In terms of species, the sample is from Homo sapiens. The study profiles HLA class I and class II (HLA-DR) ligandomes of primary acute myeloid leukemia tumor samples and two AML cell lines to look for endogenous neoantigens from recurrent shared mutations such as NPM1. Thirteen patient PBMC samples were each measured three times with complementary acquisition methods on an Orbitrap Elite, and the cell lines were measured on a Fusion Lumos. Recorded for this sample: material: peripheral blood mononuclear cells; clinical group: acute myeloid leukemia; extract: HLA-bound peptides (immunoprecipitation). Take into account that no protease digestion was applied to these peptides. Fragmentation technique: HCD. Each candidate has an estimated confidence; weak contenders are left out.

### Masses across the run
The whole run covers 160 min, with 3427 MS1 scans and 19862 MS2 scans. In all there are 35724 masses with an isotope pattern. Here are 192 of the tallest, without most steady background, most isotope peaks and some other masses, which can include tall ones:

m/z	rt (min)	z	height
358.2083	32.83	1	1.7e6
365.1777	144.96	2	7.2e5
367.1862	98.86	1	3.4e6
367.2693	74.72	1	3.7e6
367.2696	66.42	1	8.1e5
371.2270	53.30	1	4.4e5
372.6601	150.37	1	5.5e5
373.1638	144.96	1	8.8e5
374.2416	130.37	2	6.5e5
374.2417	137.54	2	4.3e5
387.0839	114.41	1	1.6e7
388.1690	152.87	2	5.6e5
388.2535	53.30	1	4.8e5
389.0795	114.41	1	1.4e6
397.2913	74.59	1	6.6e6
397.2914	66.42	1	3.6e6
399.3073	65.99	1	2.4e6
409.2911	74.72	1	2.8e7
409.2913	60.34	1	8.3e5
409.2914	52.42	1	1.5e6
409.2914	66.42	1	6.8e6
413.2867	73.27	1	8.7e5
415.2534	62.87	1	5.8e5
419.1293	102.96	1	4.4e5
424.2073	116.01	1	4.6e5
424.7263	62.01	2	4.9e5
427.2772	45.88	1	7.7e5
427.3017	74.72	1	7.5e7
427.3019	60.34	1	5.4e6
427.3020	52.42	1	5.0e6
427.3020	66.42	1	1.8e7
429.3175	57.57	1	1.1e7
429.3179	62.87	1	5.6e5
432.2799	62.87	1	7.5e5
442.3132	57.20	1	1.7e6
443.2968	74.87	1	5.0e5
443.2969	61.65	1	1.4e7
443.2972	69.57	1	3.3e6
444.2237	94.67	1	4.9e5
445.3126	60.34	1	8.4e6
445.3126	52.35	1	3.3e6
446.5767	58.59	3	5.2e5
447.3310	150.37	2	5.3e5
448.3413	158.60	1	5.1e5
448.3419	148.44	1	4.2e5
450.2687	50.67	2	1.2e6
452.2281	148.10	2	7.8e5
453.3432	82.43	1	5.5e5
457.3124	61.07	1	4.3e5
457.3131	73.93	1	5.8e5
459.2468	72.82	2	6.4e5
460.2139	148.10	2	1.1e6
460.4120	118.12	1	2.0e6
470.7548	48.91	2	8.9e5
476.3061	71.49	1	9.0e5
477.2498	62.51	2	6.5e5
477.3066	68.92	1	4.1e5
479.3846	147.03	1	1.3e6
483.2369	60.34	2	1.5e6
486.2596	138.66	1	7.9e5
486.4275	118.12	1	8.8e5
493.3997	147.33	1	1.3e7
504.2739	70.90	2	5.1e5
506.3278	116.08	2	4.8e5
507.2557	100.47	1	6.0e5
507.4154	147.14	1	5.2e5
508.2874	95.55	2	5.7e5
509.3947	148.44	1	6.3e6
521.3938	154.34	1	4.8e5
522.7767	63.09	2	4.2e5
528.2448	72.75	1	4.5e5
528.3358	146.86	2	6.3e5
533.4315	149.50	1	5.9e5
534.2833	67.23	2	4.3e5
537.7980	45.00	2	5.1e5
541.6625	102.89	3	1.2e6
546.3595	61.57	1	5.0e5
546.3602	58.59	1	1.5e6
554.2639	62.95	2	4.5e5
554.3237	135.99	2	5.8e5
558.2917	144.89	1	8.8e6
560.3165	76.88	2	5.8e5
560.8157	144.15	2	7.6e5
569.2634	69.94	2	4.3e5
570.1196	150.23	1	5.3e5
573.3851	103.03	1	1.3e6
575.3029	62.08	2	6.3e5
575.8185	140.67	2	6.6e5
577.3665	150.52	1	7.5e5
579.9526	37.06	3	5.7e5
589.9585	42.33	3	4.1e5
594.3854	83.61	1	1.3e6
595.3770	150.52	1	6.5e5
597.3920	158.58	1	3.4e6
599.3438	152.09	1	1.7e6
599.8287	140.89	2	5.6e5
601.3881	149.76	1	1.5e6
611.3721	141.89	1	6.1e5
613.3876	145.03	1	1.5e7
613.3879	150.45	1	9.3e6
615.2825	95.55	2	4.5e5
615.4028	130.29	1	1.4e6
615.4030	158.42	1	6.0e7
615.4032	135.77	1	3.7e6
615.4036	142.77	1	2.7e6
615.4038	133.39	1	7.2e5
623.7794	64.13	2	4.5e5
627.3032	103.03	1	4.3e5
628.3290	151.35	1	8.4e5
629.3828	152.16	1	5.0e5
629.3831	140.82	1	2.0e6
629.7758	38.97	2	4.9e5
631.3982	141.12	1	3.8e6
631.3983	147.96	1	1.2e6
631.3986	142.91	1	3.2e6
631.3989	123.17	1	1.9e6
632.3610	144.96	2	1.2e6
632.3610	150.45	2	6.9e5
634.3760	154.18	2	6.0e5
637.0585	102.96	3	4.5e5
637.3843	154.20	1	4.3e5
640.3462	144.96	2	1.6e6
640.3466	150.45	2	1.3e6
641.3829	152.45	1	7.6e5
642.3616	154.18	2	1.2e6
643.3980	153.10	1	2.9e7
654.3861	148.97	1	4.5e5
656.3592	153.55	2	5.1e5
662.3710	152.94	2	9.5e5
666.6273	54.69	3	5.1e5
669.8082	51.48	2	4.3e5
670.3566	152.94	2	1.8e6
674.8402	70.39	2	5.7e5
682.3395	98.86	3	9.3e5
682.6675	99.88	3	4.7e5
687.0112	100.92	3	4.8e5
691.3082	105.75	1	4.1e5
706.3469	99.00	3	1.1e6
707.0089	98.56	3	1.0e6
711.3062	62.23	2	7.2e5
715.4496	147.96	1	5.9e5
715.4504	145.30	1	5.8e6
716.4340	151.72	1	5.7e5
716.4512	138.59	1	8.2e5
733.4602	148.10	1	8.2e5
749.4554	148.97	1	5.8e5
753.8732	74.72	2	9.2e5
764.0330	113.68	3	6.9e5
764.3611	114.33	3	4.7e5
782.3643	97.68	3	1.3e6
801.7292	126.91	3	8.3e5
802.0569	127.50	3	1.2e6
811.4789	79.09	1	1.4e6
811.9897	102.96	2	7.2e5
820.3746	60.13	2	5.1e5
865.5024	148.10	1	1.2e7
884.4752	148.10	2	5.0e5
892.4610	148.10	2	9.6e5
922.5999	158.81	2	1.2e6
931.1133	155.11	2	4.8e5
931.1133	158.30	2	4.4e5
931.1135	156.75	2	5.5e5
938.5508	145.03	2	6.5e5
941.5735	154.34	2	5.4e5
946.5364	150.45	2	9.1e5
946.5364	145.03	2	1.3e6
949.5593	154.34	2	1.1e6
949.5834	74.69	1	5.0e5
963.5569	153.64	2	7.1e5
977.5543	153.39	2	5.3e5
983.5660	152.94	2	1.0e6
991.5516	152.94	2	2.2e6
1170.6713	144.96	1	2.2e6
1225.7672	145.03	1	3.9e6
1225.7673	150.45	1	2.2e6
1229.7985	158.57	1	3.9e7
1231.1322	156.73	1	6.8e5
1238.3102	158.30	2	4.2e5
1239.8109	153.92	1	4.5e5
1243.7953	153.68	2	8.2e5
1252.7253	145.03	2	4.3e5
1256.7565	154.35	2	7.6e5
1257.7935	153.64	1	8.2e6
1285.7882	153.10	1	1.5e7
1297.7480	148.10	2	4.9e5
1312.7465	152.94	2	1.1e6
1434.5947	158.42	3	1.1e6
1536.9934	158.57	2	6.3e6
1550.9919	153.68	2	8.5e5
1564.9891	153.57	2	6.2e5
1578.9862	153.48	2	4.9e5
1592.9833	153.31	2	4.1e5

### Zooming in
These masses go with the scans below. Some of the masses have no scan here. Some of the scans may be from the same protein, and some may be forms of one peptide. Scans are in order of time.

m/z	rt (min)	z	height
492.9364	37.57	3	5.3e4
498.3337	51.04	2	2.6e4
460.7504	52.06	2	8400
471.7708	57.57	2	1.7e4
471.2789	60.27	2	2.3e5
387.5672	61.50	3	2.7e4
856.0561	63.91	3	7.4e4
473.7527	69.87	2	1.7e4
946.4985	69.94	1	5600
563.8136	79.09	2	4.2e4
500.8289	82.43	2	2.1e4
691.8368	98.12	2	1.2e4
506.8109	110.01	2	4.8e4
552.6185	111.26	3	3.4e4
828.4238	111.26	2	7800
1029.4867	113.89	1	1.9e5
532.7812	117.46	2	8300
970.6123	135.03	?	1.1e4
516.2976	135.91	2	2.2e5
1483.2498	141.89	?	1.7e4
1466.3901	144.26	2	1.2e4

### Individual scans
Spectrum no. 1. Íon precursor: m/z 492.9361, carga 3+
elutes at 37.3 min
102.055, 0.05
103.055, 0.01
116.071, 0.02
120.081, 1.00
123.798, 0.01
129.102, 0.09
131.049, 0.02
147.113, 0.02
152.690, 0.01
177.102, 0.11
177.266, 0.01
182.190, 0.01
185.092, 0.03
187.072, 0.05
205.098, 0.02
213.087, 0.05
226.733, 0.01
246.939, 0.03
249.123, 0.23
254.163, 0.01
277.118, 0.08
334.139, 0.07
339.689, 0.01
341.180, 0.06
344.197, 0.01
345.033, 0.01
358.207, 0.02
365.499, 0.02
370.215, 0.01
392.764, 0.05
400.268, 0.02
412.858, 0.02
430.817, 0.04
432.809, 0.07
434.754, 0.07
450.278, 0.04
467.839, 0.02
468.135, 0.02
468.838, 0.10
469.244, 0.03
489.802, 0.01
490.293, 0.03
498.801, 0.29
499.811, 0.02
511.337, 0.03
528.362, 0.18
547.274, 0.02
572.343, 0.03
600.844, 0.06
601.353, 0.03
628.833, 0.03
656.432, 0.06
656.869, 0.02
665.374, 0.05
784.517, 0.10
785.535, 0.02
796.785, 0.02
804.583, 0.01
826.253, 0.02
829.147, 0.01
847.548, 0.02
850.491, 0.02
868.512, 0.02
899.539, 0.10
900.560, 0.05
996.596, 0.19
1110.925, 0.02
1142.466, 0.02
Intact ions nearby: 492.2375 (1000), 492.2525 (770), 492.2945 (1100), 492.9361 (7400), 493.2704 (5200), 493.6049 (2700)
Annotation:
ion	m/z
imm(E)	102.055
imm(F)	120.081
y1-H2O	129.102
y1	147.113
internal GF-CO	177.102
internal PD-CO	185.092
internal EG	187.072
internal GF	205.098
internal PD	213.087
a2	249.123
internal PR	254.163
b2	277.118
b3	334.139
internal PDK	341.180
y6²⁺	392.764
y7²⁺	450.278
internal PDKQ	469.244
y8-H2O²⁺	489.802
y8-NH3²⁺	490.293
y8²⁺	498.801
y4-NH3	511.337
y4	528.362
y9²⁺	572.343
y10²⁺	600.844
y5	656.432
y11²⁺	665.374
y6	784.517
y7	899.539
y8	996.596
Sequence: FEGFPDKQPRKK (confidence 99%)

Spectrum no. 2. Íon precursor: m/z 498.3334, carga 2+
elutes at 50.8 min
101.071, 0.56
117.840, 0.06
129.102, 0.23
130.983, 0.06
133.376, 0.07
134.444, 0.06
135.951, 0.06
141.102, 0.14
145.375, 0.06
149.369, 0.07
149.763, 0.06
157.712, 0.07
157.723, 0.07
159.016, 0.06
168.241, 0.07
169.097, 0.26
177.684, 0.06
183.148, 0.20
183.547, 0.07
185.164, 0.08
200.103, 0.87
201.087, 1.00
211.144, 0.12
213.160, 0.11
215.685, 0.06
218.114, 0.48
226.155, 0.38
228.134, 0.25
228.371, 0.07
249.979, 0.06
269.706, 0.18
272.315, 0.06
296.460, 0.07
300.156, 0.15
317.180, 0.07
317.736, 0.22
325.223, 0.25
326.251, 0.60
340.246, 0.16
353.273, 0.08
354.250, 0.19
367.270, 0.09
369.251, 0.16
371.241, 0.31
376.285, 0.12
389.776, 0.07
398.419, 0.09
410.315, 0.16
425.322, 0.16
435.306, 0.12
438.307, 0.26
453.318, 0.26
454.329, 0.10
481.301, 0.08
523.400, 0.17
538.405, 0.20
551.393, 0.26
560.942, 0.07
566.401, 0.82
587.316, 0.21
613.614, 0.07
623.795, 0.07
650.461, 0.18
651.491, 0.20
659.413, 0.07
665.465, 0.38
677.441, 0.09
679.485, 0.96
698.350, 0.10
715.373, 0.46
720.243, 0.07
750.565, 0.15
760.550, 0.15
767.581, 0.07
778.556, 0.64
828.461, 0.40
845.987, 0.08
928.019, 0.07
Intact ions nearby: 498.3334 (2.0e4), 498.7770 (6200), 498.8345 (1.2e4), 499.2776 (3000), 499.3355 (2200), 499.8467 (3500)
Annotation:
ion	m/z
imm(Q)	101.071
y2-H2O	200.103
y2-NH3	201.087
y2	218.114
b2	226.155
y3-NH3	300.156
y3	317.180
internal PKV	325.223
a3	326.251
b6²⁺	340.246
b3	354.250
b7²⁺	389.776
a4	425.322
b4-H2O	435.306
internal PKVI	438.307
b4	453.318
a5	538.405
internal PKVII	551.393
b5	566.401
internal PKVIIV	650.461
a6	651.491
b6	679.485
b7-H2O	760.550
b7	778.556
Sequence: KPKVIIVQA (confidence 99%)

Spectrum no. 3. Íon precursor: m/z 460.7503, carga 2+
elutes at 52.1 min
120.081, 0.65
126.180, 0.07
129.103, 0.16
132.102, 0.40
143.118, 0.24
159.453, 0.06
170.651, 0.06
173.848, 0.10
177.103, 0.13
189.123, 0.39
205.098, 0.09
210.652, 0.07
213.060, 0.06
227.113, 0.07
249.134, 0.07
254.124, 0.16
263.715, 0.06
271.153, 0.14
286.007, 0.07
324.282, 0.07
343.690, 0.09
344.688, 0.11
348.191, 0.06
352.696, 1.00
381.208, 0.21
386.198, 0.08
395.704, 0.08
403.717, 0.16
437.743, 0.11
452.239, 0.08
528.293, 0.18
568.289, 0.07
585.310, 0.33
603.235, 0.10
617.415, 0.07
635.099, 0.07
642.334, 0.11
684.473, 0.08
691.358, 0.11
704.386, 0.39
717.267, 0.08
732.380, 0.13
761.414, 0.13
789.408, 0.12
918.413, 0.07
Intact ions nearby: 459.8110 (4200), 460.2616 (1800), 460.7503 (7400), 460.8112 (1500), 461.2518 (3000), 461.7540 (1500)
Annotation:
ion	m/z
imm(F)	120.081
y1	132.102
y2	189.123
b2-NH3	254.124
b2	271.153
b7-H2O²⁺	386.198
parent-NH3²⁺	452.239
b4	528.293
b5-NH3	568.289
b5	585.310
a6	704.386
b6	732.380
b7	789.408
Sequence: NRKEGFGL (confidence 98%)

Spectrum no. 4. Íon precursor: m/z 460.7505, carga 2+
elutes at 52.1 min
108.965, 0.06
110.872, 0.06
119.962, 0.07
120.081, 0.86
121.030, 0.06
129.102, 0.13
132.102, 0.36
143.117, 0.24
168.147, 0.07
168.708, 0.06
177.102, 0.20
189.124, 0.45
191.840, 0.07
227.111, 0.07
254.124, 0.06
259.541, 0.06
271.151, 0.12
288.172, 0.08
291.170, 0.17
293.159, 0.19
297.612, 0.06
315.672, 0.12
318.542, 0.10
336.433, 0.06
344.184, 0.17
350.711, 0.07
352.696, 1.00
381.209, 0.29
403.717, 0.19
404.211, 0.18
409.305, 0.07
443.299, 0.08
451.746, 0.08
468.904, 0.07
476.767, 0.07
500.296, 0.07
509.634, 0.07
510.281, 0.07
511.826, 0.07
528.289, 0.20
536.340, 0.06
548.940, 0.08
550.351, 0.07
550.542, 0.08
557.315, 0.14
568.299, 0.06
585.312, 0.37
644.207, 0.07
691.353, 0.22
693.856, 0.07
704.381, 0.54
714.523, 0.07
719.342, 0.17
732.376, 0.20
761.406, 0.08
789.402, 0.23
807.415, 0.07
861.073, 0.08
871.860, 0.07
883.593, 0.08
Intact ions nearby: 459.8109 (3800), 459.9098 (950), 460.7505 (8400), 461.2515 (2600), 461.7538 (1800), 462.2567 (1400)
The same precursor as scan 3 and at about the same time. Recurring here: that scan's b2, b4, b5, b6, b7, y1 and y2.
Annotation:
ion	m/z
imm(F)	120.081
y1	132.102
y2	189.124
b2-NH3	254.124
b2	271.151
b5²⁺	293.159
parent-H2O²⁺	451.746
a4	500.296
b4-H2O	510.281
b4	528.289
a5	557.315
b5	585.312
a6	704.381
b6	732.376
a7	761.406
b7	789.402
Sequence: NRKEGFGL (confidence 95%)

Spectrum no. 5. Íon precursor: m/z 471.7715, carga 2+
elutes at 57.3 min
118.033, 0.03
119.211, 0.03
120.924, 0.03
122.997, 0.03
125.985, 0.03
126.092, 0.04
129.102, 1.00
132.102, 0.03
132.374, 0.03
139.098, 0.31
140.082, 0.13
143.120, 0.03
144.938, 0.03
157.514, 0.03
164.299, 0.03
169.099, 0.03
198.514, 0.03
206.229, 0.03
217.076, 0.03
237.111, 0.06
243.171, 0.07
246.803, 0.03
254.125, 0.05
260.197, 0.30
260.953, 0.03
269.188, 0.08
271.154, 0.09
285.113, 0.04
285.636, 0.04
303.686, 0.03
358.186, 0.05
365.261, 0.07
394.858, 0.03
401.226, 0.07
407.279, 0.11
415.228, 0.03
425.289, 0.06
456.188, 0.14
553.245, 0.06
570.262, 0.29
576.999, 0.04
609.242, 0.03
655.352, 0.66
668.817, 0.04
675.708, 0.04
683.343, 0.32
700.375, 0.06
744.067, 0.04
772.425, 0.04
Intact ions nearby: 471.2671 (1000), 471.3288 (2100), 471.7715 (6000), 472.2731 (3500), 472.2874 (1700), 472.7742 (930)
Annotation:
ion	m/z
y1	132.102
b4²⁺	237.111
y2-NH3	243.171
b2-NH3	254.125
y2	260.197
b2	271.154
b5²⁺	285.636
b3	358.186
b4-NH3	456.188
b5-NH3	553.245
b5	570.262
a6	655.352
b6	683.343
Sequence: NRSDPLKL (confidence 90%)

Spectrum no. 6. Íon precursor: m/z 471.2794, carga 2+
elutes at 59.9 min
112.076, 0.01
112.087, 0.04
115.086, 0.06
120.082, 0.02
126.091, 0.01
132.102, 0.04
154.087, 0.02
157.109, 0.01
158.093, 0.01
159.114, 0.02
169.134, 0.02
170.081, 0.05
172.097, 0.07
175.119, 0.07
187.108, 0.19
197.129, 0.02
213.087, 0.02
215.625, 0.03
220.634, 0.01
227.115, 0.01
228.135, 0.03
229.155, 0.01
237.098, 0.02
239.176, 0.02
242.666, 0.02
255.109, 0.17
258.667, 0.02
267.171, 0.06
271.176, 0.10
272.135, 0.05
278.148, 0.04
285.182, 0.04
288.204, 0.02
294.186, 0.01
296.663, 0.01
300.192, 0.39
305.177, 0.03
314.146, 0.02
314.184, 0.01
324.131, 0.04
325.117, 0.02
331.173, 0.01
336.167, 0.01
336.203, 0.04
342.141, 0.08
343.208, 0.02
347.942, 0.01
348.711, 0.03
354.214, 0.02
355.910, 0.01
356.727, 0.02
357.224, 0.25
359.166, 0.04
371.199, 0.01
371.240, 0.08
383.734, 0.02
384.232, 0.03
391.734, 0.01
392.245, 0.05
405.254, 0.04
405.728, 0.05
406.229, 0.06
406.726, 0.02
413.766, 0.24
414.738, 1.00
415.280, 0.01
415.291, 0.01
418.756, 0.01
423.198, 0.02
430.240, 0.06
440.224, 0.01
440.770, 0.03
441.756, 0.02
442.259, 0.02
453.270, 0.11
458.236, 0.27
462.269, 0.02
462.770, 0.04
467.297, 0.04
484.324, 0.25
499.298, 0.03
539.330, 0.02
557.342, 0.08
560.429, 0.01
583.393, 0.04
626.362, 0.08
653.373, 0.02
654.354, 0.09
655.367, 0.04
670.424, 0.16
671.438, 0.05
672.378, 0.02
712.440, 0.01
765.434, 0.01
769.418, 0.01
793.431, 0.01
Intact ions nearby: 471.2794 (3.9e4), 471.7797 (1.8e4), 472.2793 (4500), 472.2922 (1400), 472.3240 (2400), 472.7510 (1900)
Annotation:
ion	m/z
imm(R-NH3)	112.087
y1	132.102
y4²⁺	242.666
b2-NH3	255.109
y2-NH3	271.176
b2	272.135
b5²⁺	278.148
y2	288.204
a3	331.173
b3-NH3	342.141
internal RSV	343.208
b3	359.166
y7-NH3²⁺	405.254
b7²⁺	405.728
y7²⁺	413.766
a4	430.240
b4-H2O	440.224
b4	458.236
parent-NH3²⁺	462.770
y4-NH3	467.297
y4	484.324
y5	583.393
a6	626.362
b6	654.354
y6	670.424
b7-NH3	793.431
Sequence: DRSVPVRL (confidence 99%)

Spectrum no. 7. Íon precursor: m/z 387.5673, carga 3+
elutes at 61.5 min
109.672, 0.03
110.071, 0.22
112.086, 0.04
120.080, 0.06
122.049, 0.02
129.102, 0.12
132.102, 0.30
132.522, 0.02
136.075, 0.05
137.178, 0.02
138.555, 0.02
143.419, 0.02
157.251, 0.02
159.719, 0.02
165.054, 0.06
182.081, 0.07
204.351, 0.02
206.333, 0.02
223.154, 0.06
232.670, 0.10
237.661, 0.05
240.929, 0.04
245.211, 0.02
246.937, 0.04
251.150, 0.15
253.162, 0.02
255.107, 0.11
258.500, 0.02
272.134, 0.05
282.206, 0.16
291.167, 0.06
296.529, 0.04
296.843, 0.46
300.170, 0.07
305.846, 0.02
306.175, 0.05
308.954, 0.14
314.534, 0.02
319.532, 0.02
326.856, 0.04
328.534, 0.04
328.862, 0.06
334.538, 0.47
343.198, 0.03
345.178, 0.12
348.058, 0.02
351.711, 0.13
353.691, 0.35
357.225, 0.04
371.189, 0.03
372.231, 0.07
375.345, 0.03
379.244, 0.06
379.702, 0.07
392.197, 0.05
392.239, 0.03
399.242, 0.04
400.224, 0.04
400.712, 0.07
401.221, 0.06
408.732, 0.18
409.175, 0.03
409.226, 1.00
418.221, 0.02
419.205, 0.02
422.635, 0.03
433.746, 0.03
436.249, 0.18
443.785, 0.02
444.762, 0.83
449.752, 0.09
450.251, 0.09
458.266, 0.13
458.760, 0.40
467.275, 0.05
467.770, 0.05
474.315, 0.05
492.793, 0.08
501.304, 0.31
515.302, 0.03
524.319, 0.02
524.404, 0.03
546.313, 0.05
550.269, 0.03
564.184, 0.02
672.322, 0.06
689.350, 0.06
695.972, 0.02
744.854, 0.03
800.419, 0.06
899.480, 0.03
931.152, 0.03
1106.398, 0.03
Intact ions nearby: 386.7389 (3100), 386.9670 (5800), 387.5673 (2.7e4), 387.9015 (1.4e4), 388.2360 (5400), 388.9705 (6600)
Annotation:
ion	m/z
imm(R-NH3)	112.086
imm(F)	120.080
y1	132.102
b2-NH3	255.107
b2	272.134
b5²⁺	345.178
b6-H2O²⁺	400.224
b6-NH3²⁺	400.712
b6²⁺	409.226
internal RFN	418.221
b3	419.205
b7-H2O²⁺	449.752
b7-NH3²⁺	450.251
b7²⁺	458.760
b8²⁺	515.302
internal FNRK	546.313
b5-NH3	672.322
b5	689.350
b6-NH3	800.419
b7-NH3	899.480
Sequence: DRFNRKVIL (confidence 99%)

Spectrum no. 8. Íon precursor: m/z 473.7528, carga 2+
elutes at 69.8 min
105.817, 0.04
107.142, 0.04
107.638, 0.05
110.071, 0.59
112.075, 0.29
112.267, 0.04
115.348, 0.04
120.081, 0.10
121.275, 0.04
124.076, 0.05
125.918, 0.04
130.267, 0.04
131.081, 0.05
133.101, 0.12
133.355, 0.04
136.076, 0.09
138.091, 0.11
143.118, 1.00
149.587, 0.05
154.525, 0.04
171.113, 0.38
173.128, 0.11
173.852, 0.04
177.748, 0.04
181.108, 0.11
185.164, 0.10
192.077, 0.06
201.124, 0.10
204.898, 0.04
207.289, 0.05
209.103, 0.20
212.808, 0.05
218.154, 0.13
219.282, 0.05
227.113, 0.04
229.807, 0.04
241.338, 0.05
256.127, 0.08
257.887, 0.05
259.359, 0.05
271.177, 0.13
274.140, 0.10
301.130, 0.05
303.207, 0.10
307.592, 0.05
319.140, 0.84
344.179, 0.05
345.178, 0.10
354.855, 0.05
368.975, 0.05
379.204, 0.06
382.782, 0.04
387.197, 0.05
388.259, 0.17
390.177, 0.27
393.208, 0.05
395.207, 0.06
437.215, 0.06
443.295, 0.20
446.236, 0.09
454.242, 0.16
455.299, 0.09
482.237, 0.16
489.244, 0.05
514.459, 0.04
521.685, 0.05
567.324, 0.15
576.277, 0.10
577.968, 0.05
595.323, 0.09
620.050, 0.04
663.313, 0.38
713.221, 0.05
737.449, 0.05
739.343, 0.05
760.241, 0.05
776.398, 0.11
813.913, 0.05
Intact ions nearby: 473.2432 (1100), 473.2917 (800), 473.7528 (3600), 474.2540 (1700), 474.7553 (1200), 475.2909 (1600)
Annotation:
ion	m/z
imm(H)	110.071
imm(Y)	136.076
a2	143.118
b2	171.113
internal IS-CO	173.128
internal AH-CO	181.108
internal IS	201.124
internal AH	209.103
internal SSV-H2O	256.127
internal SSV	274.140
y2-H2O	301.130
y2	319.140
internal SSVA	345.178
y3	390.177
internal SVAH	395.207
y4	489.244
y5	576.277
y6	663.313
y7	776.398
Sequence: AVISSVAHY (confidence 99%)

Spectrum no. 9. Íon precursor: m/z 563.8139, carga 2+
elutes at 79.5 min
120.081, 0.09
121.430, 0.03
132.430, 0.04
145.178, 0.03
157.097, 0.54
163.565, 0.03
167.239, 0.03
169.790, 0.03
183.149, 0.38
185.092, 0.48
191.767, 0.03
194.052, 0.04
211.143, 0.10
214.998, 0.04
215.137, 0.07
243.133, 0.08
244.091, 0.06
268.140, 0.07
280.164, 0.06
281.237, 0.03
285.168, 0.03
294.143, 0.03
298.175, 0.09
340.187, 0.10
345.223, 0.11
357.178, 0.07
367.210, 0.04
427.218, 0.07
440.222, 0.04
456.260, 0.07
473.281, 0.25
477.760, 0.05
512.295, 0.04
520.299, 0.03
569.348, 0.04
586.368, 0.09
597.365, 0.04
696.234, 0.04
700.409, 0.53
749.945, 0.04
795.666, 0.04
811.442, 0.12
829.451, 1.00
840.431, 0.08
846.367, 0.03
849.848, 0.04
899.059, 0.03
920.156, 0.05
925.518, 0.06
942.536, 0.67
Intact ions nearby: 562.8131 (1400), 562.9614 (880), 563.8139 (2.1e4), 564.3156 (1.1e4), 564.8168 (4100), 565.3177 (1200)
Annotation:
ion	m/z
a2	157.097
internal PI-CO	183.149
b2	185.092
internal PI	211.143
internal IE-CO	215.137
internal IE	243.133
internal EN	244.091
b3-H2O	280.164
internal QR	285.168
b3	298.175
internal PIE	340.187
y3	345.223
internal IEN	357.178
b4	427.218
y4-NH3	456.260
y4	473.281
internal NIQR	512.295
y9²⁺	520.299
y5	586.368
y6	700.409
y7-H2O	811.442
y7	829.451
y8-NH3	925.518
y8	942.536
Sequence: SPIENIQRVA (confidence 99%)

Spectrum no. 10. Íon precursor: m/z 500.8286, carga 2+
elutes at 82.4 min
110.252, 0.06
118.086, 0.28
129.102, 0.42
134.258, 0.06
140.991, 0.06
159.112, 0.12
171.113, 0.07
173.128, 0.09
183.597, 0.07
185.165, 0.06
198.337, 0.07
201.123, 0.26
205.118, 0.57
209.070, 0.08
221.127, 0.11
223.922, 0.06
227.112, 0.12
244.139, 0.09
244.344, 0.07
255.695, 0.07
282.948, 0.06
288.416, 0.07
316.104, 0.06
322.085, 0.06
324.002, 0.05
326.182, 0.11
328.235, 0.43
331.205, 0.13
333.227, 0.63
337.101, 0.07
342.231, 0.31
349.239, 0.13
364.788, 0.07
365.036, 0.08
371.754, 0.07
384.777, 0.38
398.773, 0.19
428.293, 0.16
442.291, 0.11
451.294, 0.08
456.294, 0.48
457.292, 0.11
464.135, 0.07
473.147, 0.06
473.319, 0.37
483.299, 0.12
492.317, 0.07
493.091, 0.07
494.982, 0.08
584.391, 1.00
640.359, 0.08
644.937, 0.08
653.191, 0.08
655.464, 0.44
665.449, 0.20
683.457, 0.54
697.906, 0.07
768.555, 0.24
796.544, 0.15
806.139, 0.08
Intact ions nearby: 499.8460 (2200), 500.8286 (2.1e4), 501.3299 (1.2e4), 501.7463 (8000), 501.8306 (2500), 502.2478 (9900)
Annotation:
ion	m/z
y1	118.086
internal LS-CO	173.128
internal LS	201.123
y2	205.118
b2-NH3	227.112
b2	244.139
b3-NH3	326.182
b6-H2O²⁺	333.227
b6²⁺	342.231
b7²⁺	398.773
b8²⁺	442.291
b4	456.294
parent-NH3²⁺	492.317
b5	584.391
a6	655.464
b6-H2O	665.449
b6	683.457
b7	796.544
Sequence: SRVLKVLSV (confidence 99%)

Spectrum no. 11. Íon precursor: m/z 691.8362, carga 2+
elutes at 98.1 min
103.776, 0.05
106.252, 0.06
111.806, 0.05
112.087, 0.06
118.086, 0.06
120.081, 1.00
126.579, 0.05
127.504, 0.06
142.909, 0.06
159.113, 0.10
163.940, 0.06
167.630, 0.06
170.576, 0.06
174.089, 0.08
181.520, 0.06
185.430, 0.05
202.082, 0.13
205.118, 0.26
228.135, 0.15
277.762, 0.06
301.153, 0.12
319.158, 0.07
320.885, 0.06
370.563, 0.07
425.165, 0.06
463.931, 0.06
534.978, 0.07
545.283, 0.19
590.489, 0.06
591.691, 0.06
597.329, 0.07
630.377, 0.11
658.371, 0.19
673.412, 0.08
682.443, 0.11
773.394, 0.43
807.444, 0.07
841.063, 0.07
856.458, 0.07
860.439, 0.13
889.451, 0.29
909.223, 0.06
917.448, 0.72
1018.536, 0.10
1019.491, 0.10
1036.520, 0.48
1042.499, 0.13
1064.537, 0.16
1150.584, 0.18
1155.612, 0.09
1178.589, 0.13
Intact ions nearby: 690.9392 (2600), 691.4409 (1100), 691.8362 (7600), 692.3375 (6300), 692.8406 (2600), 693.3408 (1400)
Annotation:
ion	m/z
imm(R-NH3)	112.087
y1	118.086
imm(F)	120.081
internal NS-CO	174.089
internal NS	202.082
y2	205.118
y3-H2O	301.153
y3	319.158
b5	545.283
b6	658.371
b7	773.394
b8	860.439
a9	889.451
b9	917.448
a10	1036.520
b10	1064.537
Sequence: RPYGALDSGFNSV (confidence 98%)

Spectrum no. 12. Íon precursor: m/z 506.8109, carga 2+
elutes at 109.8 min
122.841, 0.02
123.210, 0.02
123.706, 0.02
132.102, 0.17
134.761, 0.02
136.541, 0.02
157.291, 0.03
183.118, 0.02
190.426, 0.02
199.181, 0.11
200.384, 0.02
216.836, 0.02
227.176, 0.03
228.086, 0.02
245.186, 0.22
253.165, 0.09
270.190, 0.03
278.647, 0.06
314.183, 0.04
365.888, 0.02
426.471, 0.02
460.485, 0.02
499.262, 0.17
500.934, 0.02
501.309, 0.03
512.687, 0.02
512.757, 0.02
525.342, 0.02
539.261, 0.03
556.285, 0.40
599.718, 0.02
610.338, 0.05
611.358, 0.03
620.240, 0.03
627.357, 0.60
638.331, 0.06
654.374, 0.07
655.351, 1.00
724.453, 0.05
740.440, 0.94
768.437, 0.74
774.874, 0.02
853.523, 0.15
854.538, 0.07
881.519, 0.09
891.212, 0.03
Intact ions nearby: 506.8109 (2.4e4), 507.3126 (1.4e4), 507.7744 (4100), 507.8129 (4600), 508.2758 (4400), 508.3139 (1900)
Annotation:
ion	m/z
y1	132.102
y2-H2O	227.176
y2	245.186
b2-NH3	253.165
b2	270.190
b5²⁺	278.647
b4	499.262
b5-NH3	539.261
b5	556.285
a6	627.357
b6-NH3	638.331
b6	655.351
a7	740.440
b7	768.437
a8	853.523
b8	881.519
Sequence: IRNDGVLLL (confidence 99%)

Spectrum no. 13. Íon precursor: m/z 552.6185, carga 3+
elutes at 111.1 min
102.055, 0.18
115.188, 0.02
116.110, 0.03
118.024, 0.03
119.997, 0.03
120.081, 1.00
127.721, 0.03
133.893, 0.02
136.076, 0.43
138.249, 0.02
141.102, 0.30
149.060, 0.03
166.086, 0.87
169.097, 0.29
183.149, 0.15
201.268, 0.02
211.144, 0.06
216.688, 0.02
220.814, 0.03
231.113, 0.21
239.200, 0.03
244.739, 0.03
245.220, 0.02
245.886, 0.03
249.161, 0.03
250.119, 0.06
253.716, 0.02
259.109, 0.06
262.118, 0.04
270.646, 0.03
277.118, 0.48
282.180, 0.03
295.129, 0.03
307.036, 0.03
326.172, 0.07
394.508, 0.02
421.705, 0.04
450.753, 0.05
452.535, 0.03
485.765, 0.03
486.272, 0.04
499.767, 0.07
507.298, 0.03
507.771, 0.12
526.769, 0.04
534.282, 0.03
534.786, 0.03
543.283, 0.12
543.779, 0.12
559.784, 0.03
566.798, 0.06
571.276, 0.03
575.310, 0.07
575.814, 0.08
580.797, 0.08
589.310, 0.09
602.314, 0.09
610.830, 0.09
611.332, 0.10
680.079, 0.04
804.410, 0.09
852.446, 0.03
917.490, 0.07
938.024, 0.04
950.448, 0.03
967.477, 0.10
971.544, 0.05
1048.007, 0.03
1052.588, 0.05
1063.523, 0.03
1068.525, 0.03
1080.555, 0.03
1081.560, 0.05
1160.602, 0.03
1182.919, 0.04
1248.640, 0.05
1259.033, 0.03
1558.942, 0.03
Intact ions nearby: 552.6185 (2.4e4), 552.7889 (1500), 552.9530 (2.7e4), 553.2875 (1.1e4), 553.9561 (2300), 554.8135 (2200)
Annotation:
ion	m/z
imm(E)	102.055
imm(F)	120.081
imm(Y)	136.076
a2	141.102
y1	166.086
b2	169.097
internal PI-CO	183.149
internal PI	211.144
internal NF	262.118
y2-H2O	277.118
b3	282.180
y2	295.129
internal PID	326.172
b9²⁺	486.272
b5-H2O	507.298
b10-H2O²⁺	534.282
b10-H2O²⁺ M+1	534.786
b10²⁺	543.283
y4	571.276
b9	971.544
b11	1248.640
Sequence: APIDKKGNFNYIEF (confidence 99%)

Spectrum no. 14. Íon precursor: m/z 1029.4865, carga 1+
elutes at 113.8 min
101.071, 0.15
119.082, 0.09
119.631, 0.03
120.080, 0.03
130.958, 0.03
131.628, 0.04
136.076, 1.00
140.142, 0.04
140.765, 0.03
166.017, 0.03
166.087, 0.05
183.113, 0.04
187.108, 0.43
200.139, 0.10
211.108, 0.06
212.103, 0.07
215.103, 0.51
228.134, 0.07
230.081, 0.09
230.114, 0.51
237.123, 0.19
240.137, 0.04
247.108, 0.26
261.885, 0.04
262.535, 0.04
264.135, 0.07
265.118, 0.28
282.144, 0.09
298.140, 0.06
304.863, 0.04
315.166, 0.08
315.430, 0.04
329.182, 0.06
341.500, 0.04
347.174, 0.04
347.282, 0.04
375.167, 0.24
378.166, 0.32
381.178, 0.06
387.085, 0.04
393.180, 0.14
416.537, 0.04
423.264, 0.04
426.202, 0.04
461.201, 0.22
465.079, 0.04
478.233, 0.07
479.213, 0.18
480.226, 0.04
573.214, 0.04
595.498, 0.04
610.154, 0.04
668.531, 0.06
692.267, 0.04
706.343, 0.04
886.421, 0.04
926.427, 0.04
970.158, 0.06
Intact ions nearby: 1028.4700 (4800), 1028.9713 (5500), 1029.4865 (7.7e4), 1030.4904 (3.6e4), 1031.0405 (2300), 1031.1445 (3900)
Annotation:
ion	m/z
imm(Q)	101.071
imm(F)	120.080
imm(Y)	136.076
y1	166.087
a2	187.108
internal QV-CO	200.139
internal TQ-H2O	212.103
b2	215.103
internal QV	228.134
internal TQ	230.114
y2	237.123
internal YT-H2O	247.108
internal YT	265.118
internal QVS	315.166
internal TQV	329.182
internal YTQ-H2O	375.167
b3	378.166
internal YTQ	393.180
b4-H2O	461.201
b4	479.213
b6	706.343
Sequence: DVYTQVSAF (confidence 98%)

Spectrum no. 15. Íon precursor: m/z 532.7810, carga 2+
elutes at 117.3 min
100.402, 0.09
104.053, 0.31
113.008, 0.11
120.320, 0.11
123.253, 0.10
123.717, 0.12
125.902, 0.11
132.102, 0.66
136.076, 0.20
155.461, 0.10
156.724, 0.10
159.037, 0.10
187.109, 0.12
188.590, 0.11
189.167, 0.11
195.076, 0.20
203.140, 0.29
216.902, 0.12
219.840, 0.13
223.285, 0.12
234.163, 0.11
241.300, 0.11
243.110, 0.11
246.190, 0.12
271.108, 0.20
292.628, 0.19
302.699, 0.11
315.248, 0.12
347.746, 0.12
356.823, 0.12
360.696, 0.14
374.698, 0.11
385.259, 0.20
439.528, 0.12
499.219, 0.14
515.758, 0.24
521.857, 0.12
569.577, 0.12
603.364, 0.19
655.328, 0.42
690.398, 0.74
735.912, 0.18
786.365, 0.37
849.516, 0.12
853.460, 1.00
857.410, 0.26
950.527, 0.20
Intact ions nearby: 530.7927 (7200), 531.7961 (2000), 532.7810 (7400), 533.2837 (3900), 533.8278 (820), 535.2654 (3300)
Annotation:
ion	m/z
imm(M)	104.053
y1	132.102
imm(Y)	136.076
b2-NH3	195.076
y2	203.140
y5	603.364
y6	690.398
y7	853.460
y8	950.527
Sequence: NPYSRLMAL (confidence 99%)

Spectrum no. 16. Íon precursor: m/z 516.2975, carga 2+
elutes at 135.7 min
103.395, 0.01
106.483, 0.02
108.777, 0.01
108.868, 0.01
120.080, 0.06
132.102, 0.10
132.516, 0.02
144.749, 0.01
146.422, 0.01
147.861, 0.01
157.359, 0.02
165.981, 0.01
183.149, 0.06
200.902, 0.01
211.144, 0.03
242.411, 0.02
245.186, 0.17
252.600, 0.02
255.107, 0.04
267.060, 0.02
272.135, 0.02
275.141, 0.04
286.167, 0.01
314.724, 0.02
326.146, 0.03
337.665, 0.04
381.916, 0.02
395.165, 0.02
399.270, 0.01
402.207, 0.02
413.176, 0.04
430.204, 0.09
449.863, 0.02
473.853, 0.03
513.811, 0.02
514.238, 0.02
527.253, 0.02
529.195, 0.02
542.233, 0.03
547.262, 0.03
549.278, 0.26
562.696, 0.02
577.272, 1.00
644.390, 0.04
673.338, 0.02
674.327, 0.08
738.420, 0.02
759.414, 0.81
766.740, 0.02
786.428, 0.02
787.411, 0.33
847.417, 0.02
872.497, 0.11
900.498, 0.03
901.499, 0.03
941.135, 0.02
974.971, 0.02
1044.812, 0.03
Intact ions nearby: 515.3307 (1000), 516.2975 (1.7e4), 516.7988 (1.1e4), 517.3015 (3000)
Annotation:
ion	m/z
imm(F)	120.080
y1	132.102
internal PI-CO	183.149
internal PI	211.144
y2	245.186
b2-NH3	255.107
b2	272.135
b3-NH3	326.146
b6²⁺	337.665
a4	402.207
b4-NH3	413.176
b4	430.204
a5	549.278
b5	577.272
b6	674.327
a7	759.414
b7	787.411
a8	872.497
b8	900.498
b8 M+1	901.499
Sequence: DRASFPILL (confidence 99%)

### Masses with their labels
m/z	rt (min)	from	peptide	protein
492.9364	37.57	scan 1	FEGFPDKQPRKK	S100A4
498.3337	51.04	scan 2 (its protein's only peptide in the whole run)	KPKVIIVQA	CASP4 (or a close relative) (rests on one peptide)
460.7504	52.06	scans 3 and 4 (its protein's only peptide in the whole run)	NRKEGFGL	NUP42 (rests on one peptide)
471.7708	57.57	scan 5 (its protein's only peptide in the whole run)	NRSDPLKL	CEACAM21 (rests on one peptide)
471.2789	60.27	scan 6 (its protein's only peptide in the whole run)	DRSVPVRL	SPCS3 (rests on one peptide)
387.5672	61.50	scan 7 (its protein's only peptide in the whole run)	DRFNRKVIL	SPNS2 (rests on one peptide)
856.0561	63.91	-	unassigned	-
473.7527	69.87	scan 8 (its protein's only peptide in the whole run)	AVISSVAHY	RNF139 (rests on one peptide)
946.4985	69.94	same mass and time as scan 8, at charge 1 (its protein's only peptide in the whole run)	AVISSVAHY	RNF139 (rests on one peptide)
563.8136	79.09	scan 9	SPIENIQRVA	CTNNB1
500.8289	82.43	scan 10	SRVLKVLSV	CTNNB1 (or a close relative)
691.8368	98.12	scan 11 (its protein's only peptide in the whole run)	RPYGALDSGFNSV	LRCH3 (rests on one peptide)
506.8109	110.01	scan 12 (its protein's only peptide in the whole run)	IRNDGVLLL	USO1 (rests on one peptide)
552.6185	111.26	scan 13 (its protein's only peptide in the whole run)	APIDKKGNFNYIEF	MYL12A (or a close relative) (rests on one peptide)
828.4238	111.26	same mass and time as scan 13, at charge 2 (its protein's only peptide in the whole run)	APIDKKGNFNYIEF	MYL12A (or a close relative) (rests on one peptide)
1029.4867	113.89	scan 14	DVYTQVSAF	PRSS57
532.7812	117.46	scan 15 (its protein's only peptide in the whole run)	NPYSRLMAL	UBA5 (rests on one peptide)
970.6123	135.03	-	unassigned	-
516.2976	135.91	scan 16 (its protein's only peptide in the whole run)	DRASFPILL	ITPR2 (rests on one peptide)
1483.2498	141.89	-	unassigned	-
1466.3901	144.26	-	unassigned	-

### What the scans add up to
- Scans 9 and 10: 2 peptides of Catenin beta-1 (CTNNB1, P35222). These scans cover residues 341-349 and 605-614 of its 781 residues. 1 of the peptides could also come from a close relative.